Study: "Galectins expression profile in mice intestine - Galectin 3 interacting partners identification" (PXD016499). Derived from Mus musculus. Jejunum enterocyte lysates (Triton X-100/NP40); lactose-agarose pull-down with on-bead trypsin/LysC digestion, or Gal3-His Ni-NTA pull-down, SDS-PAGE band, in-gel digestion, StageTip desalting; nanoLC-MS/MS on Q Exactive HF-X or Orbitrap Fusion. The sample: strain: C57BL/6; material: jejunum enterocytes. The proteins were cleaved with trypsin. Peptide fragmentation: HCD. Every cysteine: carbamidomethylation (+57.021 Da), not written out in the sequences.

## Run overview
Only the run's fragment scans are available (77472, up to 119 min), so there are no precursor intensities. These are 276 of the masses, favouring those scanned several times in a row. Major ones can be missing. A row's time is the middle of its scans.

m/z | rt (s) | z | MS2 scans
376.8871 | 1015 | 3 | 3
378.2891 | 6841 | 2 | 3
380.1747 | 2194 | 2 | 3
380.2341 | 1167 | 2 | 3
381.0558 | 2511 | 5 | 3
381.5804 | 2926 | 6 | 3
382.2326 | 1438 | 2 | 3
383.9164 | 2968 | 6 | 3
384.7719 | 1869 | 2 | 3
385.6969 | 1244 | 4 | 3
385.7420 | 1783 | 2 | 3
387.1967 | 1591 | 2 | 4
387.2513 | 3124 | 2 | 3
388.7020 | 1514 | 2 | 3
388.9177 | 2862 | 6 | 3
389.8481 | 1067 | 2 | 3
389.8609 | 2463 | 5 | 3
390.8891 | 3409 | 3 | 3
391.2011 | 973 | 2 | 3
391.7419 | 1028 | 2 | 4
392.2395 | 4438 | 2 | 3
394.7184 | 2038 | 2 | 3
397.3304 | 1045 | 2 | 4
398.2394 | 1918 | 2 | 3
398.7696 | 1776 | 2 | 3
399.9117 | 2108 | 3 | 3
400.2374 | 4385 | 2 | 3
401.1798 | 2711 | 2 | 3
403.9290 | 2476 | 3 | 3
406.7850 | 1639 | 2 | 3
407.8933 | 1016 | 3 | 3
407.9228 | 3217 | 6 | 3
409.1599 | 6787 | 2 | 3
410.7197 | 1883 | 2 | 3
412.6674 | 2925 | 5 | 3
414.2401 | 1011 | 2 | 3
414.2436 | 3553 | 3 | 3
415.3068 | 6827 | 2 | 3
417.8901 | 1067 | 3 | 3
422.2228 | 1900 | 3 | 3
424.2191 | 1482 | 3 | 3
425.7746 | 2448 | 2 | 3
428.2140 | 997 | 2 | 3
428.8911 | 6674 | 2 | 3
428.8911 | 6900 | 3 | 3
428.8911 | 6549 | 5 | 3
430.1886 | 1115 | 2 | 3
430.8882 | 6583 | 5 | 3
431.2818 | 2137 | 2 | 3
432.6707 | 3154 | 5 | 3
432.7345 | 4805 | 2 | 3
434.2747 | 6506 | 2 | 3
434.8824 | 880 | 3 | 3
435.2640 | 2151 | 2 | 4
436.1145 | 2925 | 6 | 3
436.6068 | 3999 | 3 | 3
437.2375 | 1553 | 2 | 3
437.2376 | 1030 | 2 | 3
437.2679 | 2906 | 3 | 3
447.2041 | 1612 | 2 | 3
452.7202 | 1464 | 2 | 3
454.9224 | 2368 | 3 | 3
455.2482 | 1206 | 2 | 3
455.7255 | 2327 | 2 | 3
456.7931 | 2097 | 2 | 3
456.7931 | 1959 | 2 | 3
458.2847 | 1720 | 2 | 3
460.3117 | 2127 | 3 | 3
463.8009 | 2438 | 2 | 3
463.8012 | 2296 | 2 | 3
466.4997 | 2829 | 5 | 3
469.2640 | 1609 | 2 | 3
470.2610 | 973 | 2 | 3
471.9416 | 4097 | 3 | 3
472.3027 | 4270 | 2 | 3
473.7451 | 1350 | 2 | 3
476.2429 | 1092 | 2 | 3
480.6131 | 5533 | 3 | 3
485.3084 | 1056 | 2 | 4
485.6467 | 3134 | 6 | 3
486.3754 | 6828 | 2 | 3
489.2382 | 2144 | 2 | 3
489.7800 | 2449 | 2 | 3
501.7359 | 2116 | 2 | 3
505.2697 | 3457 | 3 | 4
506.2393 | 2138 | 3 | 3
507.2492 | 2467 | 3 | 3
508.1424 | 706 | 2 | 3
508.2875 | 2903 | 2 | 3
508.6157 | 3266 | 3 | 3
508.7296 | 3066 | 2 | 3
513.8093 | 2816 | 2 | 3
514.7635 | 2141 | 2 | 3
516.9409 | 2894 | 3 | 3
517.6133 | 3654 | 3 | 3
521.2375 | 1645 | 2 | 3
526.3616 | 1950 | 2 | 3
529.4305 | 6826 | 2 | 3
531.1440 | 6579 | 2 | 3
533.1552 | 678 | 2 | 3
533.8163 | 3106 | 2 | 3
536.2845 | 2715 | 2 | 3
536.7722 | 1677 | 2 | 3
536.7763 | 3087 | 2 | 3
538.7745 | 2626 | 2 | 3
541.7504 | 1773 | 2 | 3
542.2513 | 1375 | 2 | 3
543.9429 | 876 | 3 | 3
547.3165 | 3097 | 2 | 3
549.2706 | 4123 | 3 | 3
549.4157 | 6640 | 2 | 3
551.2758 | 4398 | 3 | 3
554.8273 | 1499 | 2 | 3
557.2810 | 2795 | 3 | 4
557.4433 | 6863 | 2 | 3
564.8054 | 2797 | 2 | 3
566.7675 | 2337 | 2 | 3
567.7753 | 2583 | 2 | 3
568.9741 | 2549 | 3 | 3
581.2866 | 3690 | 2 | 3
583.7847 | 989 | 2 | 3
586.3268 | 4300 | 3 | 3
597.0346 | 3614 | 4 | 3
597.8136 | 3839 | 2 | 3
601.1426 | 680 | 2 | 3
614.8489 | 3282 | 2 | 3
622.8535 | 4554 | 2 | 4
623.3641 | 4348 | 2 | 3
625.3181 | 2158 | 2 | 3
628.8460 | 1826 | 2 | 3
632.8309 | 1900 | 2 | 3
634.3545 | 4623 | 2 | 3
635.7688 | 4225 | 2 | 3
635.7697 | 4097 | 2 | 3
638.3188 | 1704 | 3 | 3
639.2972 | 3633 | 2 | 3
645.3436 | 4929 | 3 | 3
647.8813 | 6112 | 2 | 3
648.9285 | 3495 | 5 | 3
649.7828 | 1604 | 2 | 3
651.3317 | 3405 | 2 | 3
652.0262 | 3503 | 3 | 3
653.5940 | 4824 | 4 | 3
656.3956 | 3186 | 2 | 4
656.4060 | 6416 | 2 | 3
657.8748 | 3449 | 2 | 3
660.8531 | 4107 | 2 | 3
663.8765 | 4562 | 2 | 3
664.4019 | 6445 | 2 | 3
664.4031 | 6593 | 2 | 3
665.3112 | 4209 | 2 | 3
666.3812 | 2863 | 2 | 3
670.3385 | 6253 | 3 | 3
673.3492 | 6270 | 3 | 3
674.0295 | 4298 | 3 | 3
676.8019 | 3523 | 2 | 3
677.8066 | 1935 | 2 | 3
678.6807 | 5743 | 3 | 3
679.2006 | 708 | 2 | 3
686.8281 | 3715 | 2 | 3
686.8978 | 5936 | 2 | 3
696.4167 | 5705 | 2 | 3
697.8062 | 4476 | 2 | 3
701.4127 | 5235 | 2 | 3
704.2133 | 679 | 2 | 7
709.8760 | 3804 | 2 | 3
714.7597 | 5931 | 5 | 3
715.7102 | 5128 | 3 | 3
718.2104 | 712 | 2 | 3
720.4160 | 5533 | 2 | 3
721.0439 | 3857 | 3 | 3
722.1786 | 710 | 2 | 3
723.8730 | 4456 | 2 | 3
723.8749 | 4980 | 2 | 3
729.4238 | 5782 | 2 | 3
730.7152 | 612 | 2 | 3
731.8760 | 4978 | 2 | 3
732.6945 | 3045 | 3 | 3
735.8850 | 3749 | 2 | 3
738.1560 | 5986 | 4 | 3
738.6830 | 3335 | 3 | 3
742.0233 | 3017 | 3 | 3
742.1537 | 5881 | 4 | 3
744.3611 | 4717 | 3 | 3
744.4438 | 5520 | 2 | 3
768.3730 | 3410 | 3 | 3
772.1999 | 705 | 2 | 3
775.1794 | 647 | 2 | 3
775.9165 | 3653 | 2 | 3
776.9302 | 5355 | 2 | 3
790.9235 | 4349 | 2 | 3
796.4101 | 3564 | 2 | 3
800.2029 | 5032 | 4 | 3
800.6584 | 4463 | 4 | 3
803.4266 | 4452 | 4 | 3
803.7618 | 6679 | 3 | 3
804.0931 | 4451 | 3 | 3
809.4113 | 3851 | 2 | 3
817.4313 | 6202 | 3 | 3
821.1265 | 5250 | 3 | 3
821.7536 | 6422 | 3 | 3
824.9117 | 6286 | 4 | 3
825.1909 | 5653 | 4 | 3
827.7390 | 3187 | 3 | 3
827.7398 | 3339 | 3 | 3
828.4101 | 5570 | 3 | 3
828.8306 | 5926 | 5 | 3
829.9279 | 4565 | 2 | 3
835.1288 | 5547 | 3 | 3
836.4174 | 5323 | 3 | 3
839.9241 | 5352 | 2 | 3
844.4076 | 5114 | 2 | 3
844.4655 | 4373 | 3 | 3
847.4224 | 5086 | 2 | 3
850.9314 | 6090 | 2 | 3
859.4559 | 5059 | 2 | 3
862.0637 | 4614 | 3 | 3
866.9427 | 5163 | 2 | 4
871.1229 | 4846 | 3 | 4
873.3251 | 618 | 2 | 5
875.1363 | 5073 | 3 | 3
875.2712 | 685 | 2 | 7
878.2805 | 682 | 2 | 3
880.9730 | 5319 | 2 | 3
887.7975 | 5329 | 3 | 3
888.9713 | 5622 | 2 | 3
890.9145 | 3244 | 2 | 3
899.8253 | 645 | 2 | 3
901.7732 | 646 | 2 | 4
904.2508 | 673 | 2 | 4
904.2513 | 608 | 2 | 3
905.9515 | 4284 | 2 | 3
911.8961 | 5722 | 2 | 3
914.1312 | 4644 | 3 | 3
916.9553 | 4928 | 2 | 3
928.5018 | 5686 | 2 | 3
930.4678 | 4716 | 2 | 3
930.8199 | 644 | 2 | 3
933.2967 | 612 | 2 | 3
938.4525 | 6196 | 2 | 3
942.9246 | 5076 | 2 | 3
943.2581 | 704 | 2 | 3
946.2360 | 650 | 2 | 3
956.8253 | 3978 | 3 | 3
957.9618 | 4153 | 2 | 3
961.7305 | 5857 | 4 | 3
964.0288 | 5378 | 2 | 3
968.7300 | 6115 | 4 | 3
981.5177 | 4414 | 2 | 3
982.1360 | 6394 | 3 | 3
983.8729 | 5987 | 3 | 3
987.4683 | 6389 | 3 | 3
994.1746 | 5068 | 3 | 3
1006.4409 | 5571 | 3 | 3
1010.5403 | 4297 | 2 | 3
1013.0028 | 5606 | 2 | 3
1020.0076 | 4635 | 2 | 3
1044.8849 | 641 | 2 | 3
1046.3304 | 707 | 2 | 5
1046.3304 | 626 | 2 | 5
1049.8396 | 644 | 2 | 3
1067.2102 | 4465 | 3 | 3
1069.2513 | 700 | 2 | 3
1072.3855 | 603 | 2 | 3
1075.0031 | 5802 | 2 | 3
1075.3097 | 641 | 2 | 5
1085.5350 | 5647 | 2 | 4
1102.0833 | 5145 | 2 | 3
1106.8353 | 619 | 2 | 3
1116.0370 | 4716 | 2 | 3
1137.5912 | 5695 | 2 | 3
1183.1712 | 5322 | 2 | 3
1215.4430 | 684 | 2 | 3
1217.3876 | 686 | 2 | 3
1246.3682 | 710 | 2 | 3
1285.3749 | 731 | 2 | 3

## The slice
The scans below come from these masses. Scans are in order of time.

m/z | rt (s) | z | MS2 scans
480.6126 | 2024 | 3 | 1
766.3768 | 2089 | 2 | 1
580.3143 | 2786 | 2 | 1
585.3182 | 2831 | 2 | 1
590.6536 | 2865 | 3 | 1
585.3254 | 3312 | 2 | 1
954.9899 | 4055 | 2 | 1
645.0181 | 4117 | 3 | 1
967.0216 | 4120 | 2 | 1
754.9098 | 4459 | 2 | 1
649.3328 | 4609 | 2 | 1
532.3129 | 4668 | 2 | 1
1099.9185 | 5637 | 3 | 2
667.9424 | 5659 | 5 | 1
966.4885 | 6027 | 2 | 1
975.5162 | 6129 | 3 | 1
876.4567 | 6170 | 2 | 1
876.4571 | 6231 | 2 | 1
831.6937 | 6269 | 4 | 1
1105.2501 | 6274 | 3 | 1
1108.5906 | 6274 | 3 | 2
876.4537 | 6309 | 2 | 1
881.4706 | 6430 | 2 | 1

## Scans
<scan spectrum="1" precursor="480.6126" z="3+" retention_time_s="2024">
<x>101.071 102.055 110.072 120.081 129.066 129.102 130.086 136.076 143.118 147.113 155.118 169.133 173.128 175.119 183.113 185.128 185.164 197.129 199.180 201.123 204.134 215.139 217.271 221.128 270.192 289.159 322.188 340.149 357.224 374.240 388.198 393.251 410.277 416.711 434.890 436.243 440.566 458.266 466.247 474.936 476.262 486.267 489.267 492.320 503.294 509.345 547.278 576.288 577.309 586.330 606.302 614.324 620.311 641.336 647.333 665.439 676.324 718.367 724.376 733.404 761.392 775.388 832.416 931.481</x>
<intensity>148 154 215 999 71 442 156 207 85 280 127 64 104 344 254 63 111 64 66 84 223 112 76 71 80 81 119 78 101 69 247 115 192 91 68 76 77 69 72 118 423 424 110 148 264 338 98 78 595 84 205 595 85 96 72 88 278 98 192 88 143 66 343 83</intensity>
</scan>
Peptide call: [Delta:H(2)C(2)]-KGVVVVGVEDREK
P(correct): 80%
Peak annotations: y1-H2O at 129.102, y7 at 832.416, b5 at 509.345, y1 at 147.113, y5 at 676.324, y6++ at 388.198, b4 at 410.277, y1-NH3 at 130.086, imm. E at 102.055, b5-NH3 at 492.320, b1 at 155.118, prec-NH3+++ at 474.936, b4-NH3 at 393.251, y4 at 547.278, y7++ at 416.711, b7 at 665.439, y8 at 931.481, y8++ at 466.247, b8-NH3++ at 374.240, y6 at 775.388, b4-NH3++ at 197.129

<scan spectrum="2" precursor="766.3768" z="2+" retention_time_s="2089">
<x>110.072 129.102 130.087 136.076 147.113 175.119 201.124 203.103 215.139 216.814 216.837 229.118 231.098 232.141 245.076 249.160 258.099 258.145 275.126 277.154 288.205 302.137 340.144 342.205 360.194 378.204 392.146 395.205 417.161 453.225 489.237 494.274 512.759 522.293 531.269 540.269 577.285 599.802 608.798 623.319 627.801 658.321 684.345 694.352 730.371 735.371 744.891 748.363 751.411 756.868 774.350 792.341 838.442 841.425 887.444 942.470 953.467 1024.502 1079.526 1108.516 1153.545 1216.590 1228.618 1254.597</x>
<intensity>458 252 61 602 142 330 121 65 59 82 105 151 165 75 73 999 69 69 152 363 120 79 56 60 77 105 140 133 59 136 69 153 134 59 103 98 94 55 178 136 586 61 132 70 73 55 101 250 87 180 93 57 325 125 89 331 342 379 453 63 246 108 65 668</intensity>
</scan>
Peptide call: YITEADSKEVYGR selected as M+1
P(correct): 99%
Peak annotations: a2 at 249.160, y11 at 1254.597, imm. Y at 136.076, y11++ at 627.801, y9 at 1024.502, b2 at 277.154, y8 at 953.467, y1 at 175.119, y7 at 838.442, y10 at 1153.545, prec-H2O++ at 756.868, int. TE at 231.098, y4 at 494.274, int. EV at 229.118, y5 at 623.319, y9++ at 512.759, y3 at 395.205, y12++ at 684.345, int. EV-CO at 201.124, b3 at 378.204, y10++ at 577.285, y6 at 751.411, int. TEA at 302.137, b3-H2O at 360.194, y2 at 232.141, int. KE at 258.145, b4-H2O at 489.237, int. TE-CO at 203.103, int. IT at 215.139, int. TEAD at 417.161

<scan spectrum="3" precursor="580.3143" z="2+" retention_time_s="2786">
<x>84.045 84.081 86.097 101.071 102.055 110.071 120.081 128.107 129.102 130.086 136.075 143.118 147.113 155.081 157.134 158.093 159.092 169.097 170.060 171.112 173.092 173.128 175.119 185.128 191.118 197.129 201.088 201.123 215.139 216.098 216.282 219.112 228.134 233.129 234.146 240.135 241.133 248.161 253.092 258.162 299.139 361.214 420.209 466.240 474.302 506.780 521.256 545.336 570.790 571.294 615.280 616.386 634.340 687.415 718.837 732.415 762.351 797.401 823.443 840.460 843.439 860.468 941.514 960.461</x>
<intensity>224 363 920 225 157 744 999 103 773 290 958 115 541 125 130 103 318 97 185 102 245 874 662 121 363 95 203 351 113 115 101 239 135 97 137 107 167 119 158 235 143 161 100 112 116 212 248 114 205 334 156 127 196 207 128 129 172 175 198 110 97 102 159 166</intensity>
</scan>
Peptide call: FATH[Oxidation]AAALSVR
P(correct): 90%
Peak annotations: imm. F at 120.081, imm. L/I at 86.097, imm. H at 110.071, y1 at 175.119, a2 at 191.118, b2 at 219.112, y10++ at 506.780, y7 at 687.415, y8-NH3 at 823.443, y3 at 361.214, y9 at 941.514, b6 at 615.280, b6-H2O++ at 299.139, y6 at 616.386, y4 at 474.302, y5 at 545.336, y8 at 840.460, y1-NH3 at 158.093

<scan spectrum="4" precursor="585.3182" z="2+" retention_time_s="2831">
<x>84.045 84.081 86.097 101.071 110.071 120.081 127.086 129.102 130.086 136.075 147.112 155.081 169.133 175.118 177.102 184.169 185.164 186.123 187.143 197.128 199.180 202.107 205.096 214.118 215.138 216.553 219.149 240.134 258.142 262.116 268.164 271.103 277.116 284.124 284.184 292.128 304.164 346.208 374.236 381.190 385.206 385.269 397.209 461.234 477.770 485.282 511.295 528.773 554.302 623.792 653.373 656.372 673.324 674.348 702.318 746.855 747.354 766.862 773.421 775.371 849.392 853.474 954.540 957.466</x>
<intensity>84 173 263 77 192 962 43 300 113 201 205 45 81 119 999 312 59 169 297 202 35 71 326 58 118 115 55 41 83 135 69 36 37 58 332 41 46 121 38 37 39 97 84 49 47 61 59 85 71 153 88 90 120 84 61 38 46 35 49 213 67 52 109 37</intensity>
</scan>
Peptide call: [Delta:H(2)C(2)]-IGAEVYHNLK
P(correct): 50%
Peak annotations: y1-H2O at 129.102, imm. L/I at 86.097, y1 at 147.112, b2 at 197.128, imm. Y at 136.075, imm. H at 110.071, imm. K-NH3 at 84.081, y1-NH3 at 130.086, b4 at 397.209, imm. E-H2O at 84.045, a2 at 169.133, b3 at 268.164, y4 at 511.295, y6 at 773.421, y3 at 374.236

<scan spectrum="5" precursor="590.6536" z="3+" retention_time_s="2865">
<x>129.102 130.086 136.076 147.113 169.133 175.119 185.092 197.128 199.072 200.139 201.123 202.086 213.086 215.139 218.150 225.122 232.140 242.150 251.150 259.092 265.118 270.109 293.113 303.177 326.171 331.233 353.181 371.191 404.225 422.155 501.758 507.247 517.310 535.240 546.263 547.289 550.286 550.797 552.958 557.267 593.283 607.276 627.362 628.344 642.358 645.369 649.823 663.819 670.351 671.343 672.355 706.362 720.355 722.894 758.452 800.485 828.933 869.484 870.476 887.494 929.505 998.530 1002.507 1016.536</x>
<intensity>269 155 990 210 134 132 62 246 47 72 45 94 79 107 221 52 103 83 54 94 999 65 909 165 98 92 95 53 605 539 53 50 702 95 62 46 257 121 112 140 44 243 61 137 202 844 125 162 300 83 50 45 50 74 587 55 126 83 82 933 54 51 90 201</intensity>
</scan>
Peptide call: [Delta:H(2)C(2)]-LGETYKDHENIIIAK
P(correct): 45%
Peak annotations: imm. Y at 136.076, y1-H2O at 129.102, b2 at 197.128, b10++ at 607.276, y2 at 218.150, y1 at 147.113, b11++ at 663.819, y1-NH3 at 130.086, a2 at 169.133, b3 at 326.171, y3 at 331.233, y12++ at 722.894, y2-H2O at 200.139, y7 at 800.485, b12++ at 720.355, y2-NH3 at 201.123

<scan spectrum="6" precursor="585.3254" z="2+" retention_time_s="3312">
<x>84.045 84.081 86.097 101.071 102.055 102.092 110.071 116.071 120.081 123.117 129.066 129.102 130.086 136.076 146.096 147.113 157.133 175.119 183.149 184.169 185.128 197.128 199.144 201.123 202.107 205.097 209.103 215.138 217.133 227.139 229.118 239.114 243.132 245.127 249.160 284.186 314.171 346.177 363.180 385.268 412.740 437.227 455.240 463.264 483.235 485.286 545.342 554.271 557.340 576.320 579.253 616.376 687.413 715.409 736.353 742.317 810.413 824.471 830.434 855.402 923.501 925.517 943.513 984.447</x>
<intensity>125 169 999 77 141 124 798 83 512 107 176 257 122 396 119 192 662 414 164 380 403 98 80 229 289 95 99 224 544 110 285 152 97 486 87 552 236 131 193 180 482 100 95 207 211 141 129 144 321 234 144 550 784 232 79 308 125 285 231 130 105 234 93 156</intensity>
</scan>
Relative to scan 3, this peptide measures about 10.02 Da heavier. Recurring here: scan 3's y1, y5, y6 and y7.
Peptide call: [Delta:H(2)C(2)]-FATHAAALSVR
P(correct): 75%
Peak annotations: imm. L/I at 86.097, imm. H at 110.071, y7 at 687.413, int. AL-CO at 157.133, y6 at 616.376, a2 at 217.133, imm. F at 120.081, b2 at 245.127, y8++ at 412.740, y1 at 175.119, int. AL at 185.128, y8 at 824.471, prec-H2O++ at 576.320, y9 at 925.517, int. LS at 201.123, b4 at 483.235, y9++ at 463.264, int. TH at 239.114, b5 at 554.271, b3 at 346.177, y5 at 545.342, a1 at 146.096, int. HA at 209.103, a4 at 455.240

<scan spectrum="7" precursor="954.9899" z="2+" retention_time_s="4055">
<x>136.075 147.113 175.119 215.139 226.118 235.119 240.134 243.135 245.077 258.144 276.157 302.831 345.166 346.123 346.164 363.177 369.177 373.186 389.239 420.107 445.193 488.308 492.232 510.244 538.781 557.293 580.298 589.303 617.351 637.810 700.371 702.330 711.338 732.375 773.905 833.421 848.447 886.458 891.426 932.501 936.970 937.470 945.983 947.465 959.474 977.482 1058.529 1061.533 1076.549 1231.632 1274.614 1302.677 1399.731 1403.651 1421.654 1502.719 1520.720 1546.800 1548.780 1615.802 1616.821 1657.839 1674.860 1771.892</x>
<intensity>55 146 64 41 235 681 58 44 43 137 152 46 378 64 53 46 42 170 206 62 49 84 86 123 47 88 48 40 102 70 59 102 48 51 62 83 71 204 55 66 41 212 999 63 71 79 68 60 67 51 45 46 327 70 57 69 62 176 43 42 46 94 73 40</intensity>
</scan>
Peptide call: HPQFPAGLEVTDEVLEK
P(correct): 99%
Peak annotations: prec-H2O++ at 945.983, b2 at 235.119, b3-H2O at 345.166, y13 at 1399.731, int. PQ at 226.118, y3 at 389.239, y16++ at 886.458, y14 at 1546.800, int. PQF at 373.186, y2 at 276.157, y1 at 147.113, y2-H2O at 258.144, b4 at 510.244, b13-H2O++ at 702.330, y5 at 617.351, y15-NH3 at 1657.839, b4-H2O at 492.232, y4 at 488.308, y7 at 833.421, b9 at 977.482, y15 at 1674.860, b9-H2O at 959.474, b8 at 848.447, b12-H2O++ at 637.810, b13-H2O at 1403.651, b14-H2O at 1502.719, b10-H2O at 1058.529, b10 at 1076.549, y8 at 932.501, int. TDE at 346.123, y14++ at 773.905, b14 at 1520.720, y9 at 1061.533, y13++ at 700.371, b13 at 1421.654, y6 at 732.375, y11 at 1231.632, int. EVTD at 445.193, b11-H2O++ at 580.298, b13++ at 711.338, b10++ at 538.781, b3 at 363.177, y12 at 1302.677, b12-H2O at 1274.614, int. LE at 243.135, int. DE at 245.077, b15-H2O at 1615.802, int. LE-CO at 215.139, y16 at 1771.892, b11++ at 589.303

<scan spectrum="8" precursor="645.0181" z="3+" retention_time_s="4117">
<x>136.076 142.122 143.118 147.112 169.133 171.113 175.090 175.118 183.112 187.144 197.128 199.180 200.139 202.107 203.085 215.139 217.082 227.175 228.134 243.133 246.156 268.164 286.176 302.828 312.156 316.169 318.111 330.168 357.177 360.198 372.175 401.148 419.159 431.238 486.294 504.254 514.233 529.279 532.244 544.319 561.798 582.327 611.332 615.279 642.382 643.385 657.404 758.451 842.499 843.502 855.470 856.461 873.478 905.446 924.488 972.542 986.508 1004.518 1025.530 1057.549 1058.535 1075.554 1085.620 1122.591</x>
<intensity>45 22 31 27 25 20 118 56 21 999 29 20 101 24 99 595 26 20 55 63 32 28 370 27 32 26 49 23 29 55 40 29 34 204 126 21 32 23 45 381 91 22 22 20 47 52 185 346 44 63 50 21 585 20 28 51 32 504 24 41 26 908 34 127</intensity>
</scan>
Peptide call: NLEELLVPTGDGIHQVAK
P(correct): 90%
Peak annotations: y11 at 1122.591, a2 at 200.139, y11++ at 561.798, b2 at 228.134, b3 at 357.177, y9 at 924.488, y1 at 147.112, y10 at 1025.530, y12++ at 611.332

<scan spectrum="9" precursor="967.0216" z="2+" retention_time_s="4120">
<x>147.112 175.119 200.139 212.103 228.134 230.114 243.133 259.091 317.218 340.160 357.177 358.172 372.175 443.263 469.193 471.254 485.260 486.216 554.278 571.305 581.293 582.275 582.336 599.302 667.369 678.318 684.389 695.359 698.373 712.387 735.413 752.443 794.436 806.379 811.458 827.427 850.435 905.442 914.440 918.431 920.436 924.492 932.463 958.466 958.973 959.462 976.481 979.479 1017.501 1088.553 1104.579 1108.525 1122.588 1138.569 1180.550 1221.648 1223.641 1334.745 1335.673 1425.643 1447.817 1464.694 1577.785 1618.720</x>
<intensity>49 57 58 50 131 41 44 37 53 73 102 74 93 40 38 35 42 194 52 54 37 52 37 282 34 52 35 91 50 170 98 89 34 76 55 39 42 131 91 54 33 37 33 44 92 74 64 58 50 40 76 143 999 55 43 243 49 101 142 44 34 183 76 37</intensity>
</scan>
Same neutral mass as scan 8, in a different charge state and at about the same time. Recurring here: that scan's b2, b3, y1, y9 and y11.
Peptide call: NLEELLVPTGDGIHQVAK
P(correct): 99%
Peak annotations: y11 at 1122.588, b5 at 599.302, y12 at 1221.648, b4 at 486.216, b6 at 712.387, b2 at 228.134, b3 at 357.177, y13 at 1334.745, y7-NH3 at 735.413, int. LEE at 372.175, b6-NH3 at 695.359, y7 at 752.443, y11-H2O at 1104.579, a2 at 200.139, b7 at 811.458, a5 at 571.305, y3 at 317.218, b5-NH3 at 582.275, y1 at 147.112, int. LE at 243.133, y8-NH3 at 850.435, int. LEEL at 485.260, b4-NH3 at 469.193, int. EE at 259.091, b5-H2O at 581.293, y5 at 582.336, y9 at 924.492, a6 at 684.389, b7-NH3 at 794.436, y14 at 1447.817

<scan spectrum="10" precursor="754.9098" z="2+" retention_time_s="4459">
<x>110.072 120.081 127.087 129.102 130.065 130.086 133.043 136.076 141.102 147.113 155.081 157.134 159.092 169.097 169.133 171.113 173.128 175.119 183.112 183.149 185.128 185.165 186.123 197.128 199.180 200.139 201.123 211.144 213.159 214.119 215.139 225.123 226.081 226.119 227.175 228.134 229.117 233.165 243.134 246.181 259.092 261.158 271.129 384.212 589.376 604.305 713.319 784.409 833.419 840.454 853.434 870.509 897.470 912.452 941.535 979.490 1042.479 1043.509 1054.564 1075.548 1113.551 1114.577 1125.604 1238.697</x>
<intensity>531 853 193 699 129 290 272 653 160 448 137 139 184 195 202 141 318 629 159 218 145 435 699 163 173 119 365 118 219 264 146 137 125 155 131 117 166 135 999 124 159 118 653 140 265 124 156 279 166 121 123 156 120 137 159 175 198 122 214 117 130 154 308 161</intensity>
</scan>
Peptide call: [Acetyl]-DILADVNHPFVVK
P(correct): 80%
Peak annotations: a2 at 243.134, imm. F at 120.081, y1-H2O at 129.102, b2 at 271.129, imm. H at 110.072, y1 at 147.113, y10 at 1125.604, y1-NH3 at 130.086, y5 at 589.376, y9 at 1054.564, y11 at 1238.697, b3 at 384.212, y2 at 246.181

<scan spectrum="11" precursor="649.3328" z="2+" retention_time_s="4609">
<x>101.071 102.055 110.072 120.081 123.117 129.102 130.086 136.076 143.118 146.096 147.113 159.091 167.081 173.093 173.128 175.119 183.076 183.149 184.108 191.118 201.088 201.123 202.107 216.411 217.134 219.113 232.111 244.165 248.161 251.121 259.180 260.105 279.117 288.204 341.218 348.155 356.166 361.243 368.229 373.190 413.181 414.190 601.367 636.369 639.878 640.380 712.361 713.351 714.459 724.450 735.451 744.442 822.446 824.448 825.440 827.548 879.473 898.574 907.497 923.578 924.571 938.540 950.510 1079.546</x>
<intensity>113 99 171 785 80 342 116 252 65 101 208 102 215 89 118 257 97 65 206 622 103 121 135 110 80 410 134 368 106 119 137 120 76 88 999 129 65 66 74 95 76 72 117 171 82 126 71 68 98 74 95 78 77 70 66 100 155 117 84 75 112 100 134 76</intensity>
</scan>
Peptide call: AFEAGWGFALTK
P(correct): 99%
Peak annotations: imm. F at 120.081, a2 at 191.118, b2 at 219.113, y1-H2O at 129.102, y1 at 147.113, y6 at 636.369, y8 at 879.473, y9 at 950.510, b3 at 348.155, y1-NH3 at 130.086, y2 at 248.161, imm. W at 159.091, imm. E at 102.055, y7 at 822.446, y10 at 1079.546, y3 at 361.243

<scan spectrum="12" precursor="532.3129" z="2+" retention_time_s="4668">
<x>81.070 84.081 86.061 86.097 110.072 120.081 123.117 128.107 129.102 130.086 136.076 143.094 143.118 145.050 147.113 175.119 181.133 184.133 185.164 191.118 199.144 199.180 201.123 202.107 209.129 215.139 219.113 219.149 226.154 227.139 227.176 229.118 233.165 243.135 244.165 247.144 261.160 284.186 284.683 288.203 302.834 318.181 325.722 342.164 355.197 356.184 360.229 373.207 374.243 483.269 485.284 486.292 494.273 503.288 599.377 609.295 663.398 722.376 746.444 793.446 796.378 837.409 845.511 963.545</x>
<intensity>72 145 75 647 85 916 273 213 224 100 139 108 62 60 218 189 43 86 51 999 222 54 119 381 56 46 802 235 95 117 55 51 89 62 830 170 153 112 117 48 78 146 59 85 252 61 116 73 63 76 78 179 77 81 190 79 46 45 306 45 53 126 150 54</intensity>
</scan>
Peptide call: AFVFILEPK
P(correct): 99%
Peak annotations: a2 at 191.118, imm. F at 120.081, y2 at 244.165, b2 at 219.113, imm. L/I at 86.097, y6 at 746.444, y3-H2O at 355.197, int. FV-CO at 219.149, y1-H2O at 129.102, y1 at 147.113, y5 at 599.377, y4 at 486.292, int. FV at 247.144, int. FI at 261.160, y7 at 845.511, b3 at 318.181, imm. K-NH3 at 84.081, y2-NH3 at 227.139, int. VFI at 360.229, y1-NH3 at 130.086, y2-H2O at 226.154, int. FI-CO at 233.165, int. FILE at 503.288, y3 at 373.207, int. FIL at 374.243, int. LE at 243.135, y3-NH3 at 356.184, int. IL at 227.176, int. IL-CO at 199.180, int. LE-CO at 215.139

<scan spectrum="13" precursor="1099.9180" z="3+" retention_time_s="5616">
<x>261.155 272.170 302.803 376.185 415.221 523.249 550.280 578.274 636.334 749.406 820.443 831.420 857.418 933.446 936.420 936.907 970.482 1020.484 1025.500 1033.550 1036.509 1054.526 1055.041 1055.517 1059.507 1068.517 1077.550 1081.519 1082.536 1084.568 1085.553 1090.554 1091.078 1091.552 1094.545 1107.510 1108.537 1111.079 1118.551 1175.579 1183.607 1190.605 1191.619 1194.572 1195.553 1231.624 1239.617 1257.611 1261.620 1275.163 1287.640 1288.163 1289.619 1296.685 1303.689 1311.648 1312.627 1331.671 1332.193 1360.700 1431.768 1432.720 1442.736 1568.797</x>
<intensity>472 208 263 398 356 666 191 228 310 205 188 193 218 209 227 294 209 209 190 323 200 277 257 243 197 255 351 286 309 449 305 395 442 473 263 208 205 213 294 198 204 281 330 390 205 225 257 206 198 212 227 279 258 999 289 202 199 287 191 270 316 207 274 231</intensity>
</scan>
Peptide call: SIVDYKPSLDLLEQQHQLIQEALIFDNK
P(correct): 90%
Peak annotations: y22++ at 1296.685, y4 at 523.249, y2 at 261.155, y3 at 376.185, b4 at 415.221, y9 at 1077.550, y12 at 1431.768, y5 at 636.334, b10 at 1118.551, y22-NH3++ at 1288.163, y23++ at 1360.700, b21++ at 1239.617, b5 at 578.274, b19++ at 1111.079, b22++ at 1275.163, y6 at 749.406, a5 at 550.280, y7 at 820.443

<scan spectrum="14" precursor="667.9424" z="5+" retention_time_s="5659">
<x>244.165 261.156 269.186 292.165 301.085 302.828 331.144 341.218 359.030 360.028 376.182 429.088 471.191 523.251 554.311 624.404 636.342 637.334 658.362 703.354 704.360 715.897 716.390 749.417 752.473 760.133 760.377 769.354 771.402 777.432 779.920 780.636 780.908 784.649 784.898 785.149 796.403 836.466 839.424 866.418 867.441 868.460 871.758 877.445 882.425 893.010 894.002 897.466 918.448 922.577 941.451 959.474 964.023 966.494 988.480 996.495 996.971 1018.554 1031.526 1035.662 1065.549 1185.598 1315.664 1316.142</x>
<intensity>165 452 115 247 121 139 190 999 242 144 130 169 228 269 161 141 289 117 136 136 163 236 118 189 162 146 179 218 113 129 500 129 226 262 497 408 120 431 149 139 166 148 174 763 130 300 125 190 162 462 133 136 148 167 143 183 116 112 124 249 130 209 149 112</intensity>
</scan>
Peptide call: SIVDYKPSLDLLEQQHQLIQEALIFDNK with a calcium ion in place of two protons (+37.947 Da) (unlocalised)
P(correct): 40%
Peak annotations: y22+++ at 877.445, y2 at 261.156, y5 at 636.342, y4 at 523.251, b20-NH3++ at 1185.598, y6 at 749.417, y16++ at 996.495, b21+++ at 839.424, y22++ at 1315.664, y3 at 376.182, b20+++ at 796.403, y12++ at 716.390

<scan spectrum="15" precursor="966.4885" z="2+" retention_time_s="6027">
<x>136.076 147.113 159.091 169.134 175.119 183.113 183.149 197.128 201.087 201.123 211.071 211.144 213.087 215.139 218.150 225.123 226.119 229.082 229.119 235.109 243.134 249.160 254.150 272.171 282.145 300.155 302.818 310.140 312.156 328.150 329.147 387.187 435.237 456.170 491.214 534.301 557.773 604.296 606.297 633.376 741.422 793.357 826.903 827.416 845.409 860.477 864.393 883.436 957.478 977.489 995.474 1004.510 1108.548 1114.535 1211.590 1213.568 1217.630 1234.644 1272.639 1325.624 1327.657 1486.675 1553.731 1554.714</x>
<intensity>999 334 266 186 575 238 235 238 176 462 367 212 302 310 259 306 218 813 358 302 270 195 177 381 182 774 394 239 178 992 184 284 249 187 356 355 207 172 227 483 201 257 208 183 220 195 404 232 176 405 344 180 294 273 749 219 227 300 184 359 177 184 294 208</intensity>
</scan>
Peptide call: no peptide assigned

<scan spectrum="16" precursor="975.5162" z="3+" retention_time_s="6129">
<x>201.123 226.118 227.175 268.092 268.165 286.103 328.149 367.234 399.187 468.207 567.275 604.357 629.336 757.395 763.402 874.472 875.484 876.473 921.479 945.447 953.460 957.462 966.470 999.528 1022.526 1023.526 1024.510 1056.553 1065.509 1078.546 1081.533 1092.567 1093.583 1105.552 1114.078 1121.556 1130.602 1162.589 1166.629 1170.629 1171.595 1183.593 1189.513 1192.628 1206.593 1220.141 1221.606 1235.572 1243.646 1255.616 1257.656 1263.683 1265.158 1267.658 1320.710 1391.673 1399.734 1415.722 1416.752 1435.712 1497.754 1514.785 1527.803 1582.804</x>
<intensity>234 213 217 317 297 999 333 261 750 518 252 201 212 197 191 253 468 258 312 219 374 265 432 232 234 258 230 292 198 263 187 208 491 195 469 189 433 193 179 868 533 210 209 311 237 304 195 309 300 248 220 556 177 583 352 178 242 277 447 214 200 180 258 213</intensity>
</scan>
Peptide call: [Acetyl]-DQLSVLDNGVDIVVGTPGRLDDLVSTGK
P(correct): 30%
Peak annotations: b2 at 286.103, y23++ at 1170.629, b3 at 399.187, y25++ at 1263.683, b4-H2O at 468.207, y22++ at 1114.078, b9-H2O at 966.470, b2-H2O at 268.092, y18++ at 921.479, y24++ at 1220.141, y21++ at 1056.553, y14 at 1415.722, b5-H2O at 567.275, y20++ at 999.528, y12 at 1257.656, y12++ at 629.336, y6 at 604.357, y15-NH3 at 1497.754, b10-H2O at 1065.509, y22-NH3++ at 1105.552, y15 at 1514.785

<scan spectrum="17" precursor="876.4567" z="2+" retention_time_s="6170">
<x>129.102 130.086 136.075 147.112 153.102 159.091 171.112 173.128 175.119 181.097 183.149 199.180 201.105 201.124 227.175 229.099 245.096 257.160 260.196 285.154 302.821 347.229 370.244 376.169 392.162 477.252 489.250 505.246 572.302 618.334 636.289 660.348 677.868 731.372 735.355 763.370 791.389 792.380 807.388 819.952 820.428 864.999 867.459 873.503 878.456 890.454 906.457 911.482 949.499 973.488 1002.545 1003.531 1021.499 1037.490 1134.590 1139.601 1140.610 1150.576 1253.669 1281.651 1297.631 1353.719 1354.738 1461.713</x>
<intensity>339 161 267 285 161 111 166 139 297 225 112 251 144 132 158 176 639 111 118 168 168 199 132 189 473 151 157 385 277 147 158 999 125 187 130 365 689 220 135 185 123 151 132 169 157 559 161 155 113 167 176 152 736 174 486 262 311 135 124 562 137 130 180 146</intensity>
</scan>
Peptide call: LLPM[Oxidation]FLMVMPGMISR
P(correct): 99%
Peak annotations: y6 at 660.348, y9 at 1021.499, y7 at 791.389, y11 at 1281.651, y8 at 890.454, y10 at 1134.590, int. PM[Oxidation]F at 392.162, int. LPM[Oxidation]F at 505.246, y13++ at 763.370, y1 at 175.119, a2 at 199.180, y13-CH4SO++ at 731.372, int. PM[Oxidation]FLM at 636.289, b2 at 227.175, y4-NH3 at 489.250, b5 at 618.334, prec-H2O++ at 867.459, int. PM[Oxidation]FLMV at 735.355

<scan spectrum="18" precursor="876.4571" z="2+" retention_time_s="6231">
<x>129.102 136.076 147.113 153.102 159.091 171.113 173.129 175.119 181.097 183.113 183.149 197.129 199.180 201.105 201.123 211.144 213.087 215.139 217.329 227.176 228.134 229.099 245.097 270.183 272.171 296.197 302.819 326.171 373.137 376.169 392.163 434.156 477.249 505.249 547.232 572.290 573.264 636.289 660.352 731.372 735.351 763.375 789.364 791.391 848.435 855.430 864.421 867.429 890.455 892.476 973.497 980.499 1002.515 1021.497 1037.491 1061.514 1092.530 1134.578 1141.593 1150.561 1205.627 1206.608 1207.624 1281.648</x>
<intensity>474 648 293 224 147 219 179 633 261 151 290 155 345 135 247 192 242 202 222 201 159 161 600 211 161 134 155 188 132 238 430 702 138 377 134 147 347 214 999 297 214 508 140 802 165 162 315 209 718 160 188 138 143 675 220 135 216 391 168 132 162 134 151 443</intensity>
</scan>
The same precursor as scan 17. The peaks in common include that scan's y1, y6, y7, y8, y9, y10, y11 and y13++.
Peptide call: LLPM[Oxidation]FLMVMPGMISR
P(correct): 99%
Peak annotations: y6 at 660.352, y7 at 791.391, y8 at 890.455, y9 at 1021.497, y1 at 175.119, y13++ at 763.375, y11 at 1281.648, int. PM[Oxidation]F at 392.163, y10 at 1134.578, int. LPM[Oxidation]F at 505.249, a2 at 199.180, y13-CH4SO++ at 731.372, int. PM[Oxidation]FLM at 636.289, int. PM[Oxidation]FLMV at 735.351, b2 at 227.176

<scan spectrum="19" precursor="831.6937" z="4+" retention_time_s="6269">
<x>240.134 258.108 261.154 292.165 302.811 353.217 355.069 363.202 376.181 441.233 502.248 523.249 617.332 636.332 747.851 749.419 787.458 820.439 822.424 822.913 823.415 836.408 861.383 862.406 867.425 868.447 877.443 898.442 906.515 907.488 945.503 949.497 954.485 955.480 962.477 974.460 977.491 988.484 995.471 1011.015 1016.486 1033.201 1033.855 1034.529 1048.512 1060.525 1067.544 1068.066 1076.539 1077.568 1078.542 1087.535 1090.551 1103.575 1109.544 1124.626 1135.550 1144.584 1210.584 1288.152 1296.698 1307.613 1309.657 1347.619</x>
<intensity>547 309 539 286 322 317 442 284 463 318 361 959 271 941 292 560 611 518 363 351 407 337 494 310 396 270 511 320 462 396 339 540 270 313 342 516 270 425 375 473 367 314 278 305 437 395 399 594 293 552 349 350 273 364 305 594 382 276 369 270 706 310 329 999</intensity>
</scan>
Compared with scan 13, the neutral mass is about 26.01 Da heavier. Shared peaks include scan 13's y2, y3, y4, y5, y6 and y22++. Shifted by that mass, divided by the ion's charge: scan 13's b4 to 441.233, b10 to 1144.584, b22++ to 1288.152.
Peptide call: [Delta:H(2)C(2)]-SIVDYKPSLDLLEQQHQLIQEALIFDNK
P(correct): 85%
Peak annotations: y4 at 523.249, y5 at 636.332, y22++ at 1296.698, y6 at 749.419, y8 at 949.497, y2 at 261.154, b17++ at 1011.015, y3 at 376.181, b18++ at 1067.544, y23+++ at 907.488, y9-NH3 at 1060.525, b4 at 441.233, y26+++ at 1033.201, b10 at 1144.584, y16++ at 977.491, b22++ at 1288.152

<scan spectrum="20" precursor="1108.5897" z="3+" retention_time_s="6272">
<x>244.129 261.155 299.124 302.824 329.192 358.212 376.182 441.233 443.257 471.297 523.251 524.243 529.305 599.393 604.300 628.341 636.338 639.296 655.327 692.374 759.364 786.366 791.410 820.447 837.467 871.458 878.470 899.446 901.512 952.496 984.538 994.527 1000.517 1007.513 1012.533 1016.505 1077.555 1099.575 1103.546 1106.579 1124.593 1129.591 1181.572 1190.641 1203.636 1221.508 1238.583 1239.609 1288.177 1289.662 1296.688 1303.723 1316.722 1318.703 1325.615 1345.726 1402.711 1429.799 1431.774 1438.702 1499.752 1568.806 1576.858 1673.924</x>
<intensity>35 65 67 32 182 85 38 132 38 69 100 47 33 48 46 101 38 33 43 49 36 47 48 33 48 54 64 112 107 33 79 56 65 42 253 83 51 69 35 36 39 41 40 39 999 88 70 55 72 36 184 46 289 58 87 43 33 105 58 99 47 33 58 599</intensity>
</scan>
Same neutral mass as scan 19, in a different charge state and at about the same time. Shared peaks include scan 19's b4, b22++, y2, y3, y4, y5 and y22++.
Peptide call: [Delta:H(2)C(2)]-SIVDYKPSLDLLEQQHQLIQEALIFDNK
P(correct): 90%
Peak annotations: b9-NH3 at 1012.533, y22++ at 1296.688, b4 at 441.233, b8-NH3 at 899.446, y4 at 523.251, b22++ at 1288.177, y2 at 261.155, b15++ at 878.470, y12 at 1431.774, y9 at 1077.555, b5 at 604.300, y11 at 1303.723, y10 at 1190.641, y5 at 636.338, y3 at 376.182, y2-NH3 at 244.129, y7 at 820.447

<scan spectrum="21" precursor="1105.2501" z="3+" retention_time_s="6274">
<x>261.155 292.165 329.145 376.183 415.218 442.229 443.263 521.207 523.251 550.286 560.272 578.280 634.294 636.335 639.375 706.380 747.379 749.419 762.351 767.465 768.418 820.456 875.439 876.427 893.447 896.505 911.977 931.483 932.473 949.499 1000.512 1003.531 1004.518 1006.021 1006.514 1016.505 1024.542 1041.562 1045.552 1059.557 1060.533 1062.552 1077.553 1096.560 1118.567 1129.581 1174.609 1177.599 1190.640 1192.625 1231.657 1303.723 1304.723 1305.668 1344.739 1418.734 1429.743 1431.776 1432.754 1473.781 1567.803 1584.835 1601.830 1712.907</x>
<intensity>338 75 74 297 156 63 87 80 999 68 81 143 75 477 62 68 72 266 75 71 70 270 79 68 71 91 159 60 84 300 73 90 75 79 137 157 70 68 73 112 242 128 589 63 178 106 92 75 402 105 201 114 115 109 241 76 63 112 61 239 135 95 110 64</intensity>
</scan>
Compared with scan 13, this peptide measures about 16.00 Da heavier. Recurring here: scan 13's y2, y3, y4, y5, y6, y7, y9 and y12.
Peptide call: SIVDYKPSLDLLEQQH[Oxidation]QLIQEALIFDNK
P(correct): 75%
Peak annotations: y4 at 523.251, y9 at 1077.553, y5 at 636.335, y10 at 1190.640, y2 at 261.155, y8 at 949.499, y3 at 376.183, y7 at 820.456, y6 at 749.419, y9-NH3 at 1060.533, b12 at 1344.739, b13 at 1473.781, b11 at 1231.657, b10 at 1118.567, y15-H2O++ at 911.977, b4 at 415.218, b5 at 578.280, y13-NH3 at 1567.803, b18++ at 1062.552, y11 isotope at 1304.723, y11 at 1303.723, y12 at 1431.776, b14 at 1601.830, y13 at 1584.835, b20-NH3++ at 1174.609, y8-NH3 at 932.473, b5-H2O at 560.272, int. YK at 292.165, int. QEA at 329.145, a5 at 550.286, b6 at 706.380, y14 at 1712.907, int. IQEA at 442.229, int. PSLDLL at 639.375, y8-H2O at 931.483

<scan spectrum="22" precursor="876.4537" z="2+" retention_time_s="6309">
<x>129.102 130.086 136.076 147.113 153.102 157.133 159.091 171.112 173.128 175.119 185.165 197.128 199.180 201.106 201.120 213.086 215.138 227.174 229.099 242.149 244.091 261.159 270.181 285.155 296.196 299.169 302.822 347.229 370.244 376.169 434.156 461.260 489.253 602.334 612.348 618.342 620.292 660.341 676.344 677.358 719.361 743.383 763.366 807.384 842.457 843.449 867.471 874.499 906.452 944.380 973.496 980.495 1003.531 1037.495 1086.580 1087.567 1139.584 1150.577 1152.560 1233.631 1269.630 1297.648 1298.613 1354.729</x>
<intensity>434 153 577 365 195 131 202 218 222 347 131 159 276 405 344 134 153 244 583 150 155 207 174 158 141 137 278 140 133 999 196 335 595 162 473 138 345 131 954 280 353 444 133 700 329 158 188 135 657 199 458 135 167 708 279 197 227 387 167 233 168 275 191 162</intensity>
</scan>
The same precursor as scan 17, but 2 min later. A modification may sit on another residue here, which would move the fragments between the two sites. Recurring here: that scan's b2, y1 and y13++.
Peptide call: LLPMFLMVMPGM[Oxidation]ISR
P(correct): 95%
Peak annotations: int. PMF at 376.169, y6 at 676.344, y9 at 1037.495, y7 at 807.384, y8 at 906.452, int. LPMF at 489.253, y6-CH4SO at 612.348, y9-CH4SO at 973.496, y7-CH4SO at 743.383, y10 at 1150.577, int. PMFLMV at 719.361, y1 at 175.119, int. PMFLM at 620.292, y8-CH4SO at 842.457, y10-CH4SO at 1086.580, a2 at 199.180, y11 at 1297.648, b2 at 227.174, b5 at 602.334, y13++ at 763.366

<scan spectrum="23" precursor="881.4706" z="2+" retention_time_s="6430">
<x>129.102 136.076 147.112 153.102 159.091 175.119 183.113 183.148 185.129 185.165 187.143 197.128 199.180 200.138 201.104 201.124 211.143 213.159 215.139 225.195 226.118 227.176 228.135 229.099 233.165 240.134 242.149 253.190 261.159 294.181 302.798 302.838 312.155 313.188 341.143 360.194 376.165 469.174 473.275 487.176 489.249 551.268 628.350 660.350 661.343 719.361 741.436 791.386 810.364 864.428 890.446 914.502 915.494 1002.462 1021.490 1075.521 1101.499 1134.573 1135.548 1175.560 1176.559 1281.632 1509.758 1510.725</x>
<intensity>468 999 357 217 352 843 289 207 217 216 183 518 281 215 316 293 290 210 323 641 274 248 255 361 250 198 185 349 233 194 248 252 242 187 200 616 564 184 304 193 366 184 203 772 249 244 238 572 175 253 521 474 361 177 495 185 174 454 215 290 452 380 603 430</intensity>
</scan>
Compared with scan 18, the neutral mass is about 10.03 Da heavier. Recurring here: scan 18's y1, y6, y7, y8, y9, y10 and y11.
Peptide call: [Delta:H(2)C(2)]-LLPMFLMVMPGMISR
P(correct): 80%
Peak annotations: y1 at 175.119, y6 at 660.350, a2 at 225.195, y13 at 1509.758, y7 at 791.386, int. PMF at 376.165, y8 at 890.446, y9 at 1021.490, y10 at 1134.573, y11 at 1281.632, y4-NH3 at 489.249, b2 at 253.190, int. PMFLMV at 719.361, b6 at 741.436, b5 at 628.350

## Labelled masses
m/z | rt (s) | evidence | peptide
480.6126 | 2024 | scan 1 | [Delta:H(2)C(2)]-KGVVVVGVEDREK (uncertain)
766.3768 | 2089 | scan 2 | YITEADSKEVYGR selected as M+1
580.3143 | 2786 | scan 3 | FATH[Oxidation]AAALSVR
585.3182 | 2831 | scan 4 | [Delta:H(2)C(2)]-IGAEVYHNLK (uncertain)
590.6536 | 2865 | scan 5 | [Delta:H(2)C(2)]-LGETYKDHENIIIAK (only a guess)
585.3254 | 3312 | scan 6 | [Delta:H(2)C(2)]-FATHAAALSVR (uncertain)
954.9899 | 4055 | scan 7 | HPQFPAGLEVTDEVLEK
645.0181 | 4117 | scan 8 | NLEELLVPTGDGIHQVAK
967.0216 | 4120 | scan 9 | NLEELLVPTGDGIHQVAK
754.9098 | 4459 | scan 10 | [Acetyl]-DILADVNHPFVVK (uncertain)
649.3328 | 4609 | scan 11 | AFEAGWGFALTK
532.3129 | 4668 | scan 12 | AFVFILEPK
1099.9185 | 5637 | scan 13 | SIVDYKPSLDLLEQQHQLIQEALIFDNK
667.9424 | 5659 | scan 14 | SIVDYKPSLDLLEQQHQLIQEALIFDNK and a calcium ion in place of two protons (+37.947 Da), position not fixed by the fragments (only a guess)
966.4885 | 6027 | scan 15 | unknown
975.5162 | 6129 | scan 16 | [Acetyl]-DQLSVLDNGVDIVVGTPGRLDDLVSTGK (only a guess)
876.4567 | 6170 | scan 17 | LLPM[Oxidation]FLMVMPGMISR
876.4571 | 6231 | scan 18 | LLPM[Oxidation]FLMVMPGMISR
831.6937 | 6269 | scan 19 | [Delta:H(2)C(2)]-SIVDYKPSLDLLEQQHQLIQEALIFDNK
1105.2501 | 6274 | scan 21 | SIVDYKPSLDLLEQQH[Oxidation]QLIQEALIFDNK (uncertain)
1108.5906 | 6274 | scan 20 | [Delta:H(2)C(2)]-SIVDYKPSLDLLEQQHQLIQEALIFDNK
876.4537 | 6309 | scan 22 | LLPMFLMVMPGM[Oxidation]ISR
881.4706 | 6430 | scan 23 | [Delta:H(2)C(2)]-LLPMFLMVMPGMISR (uncertain)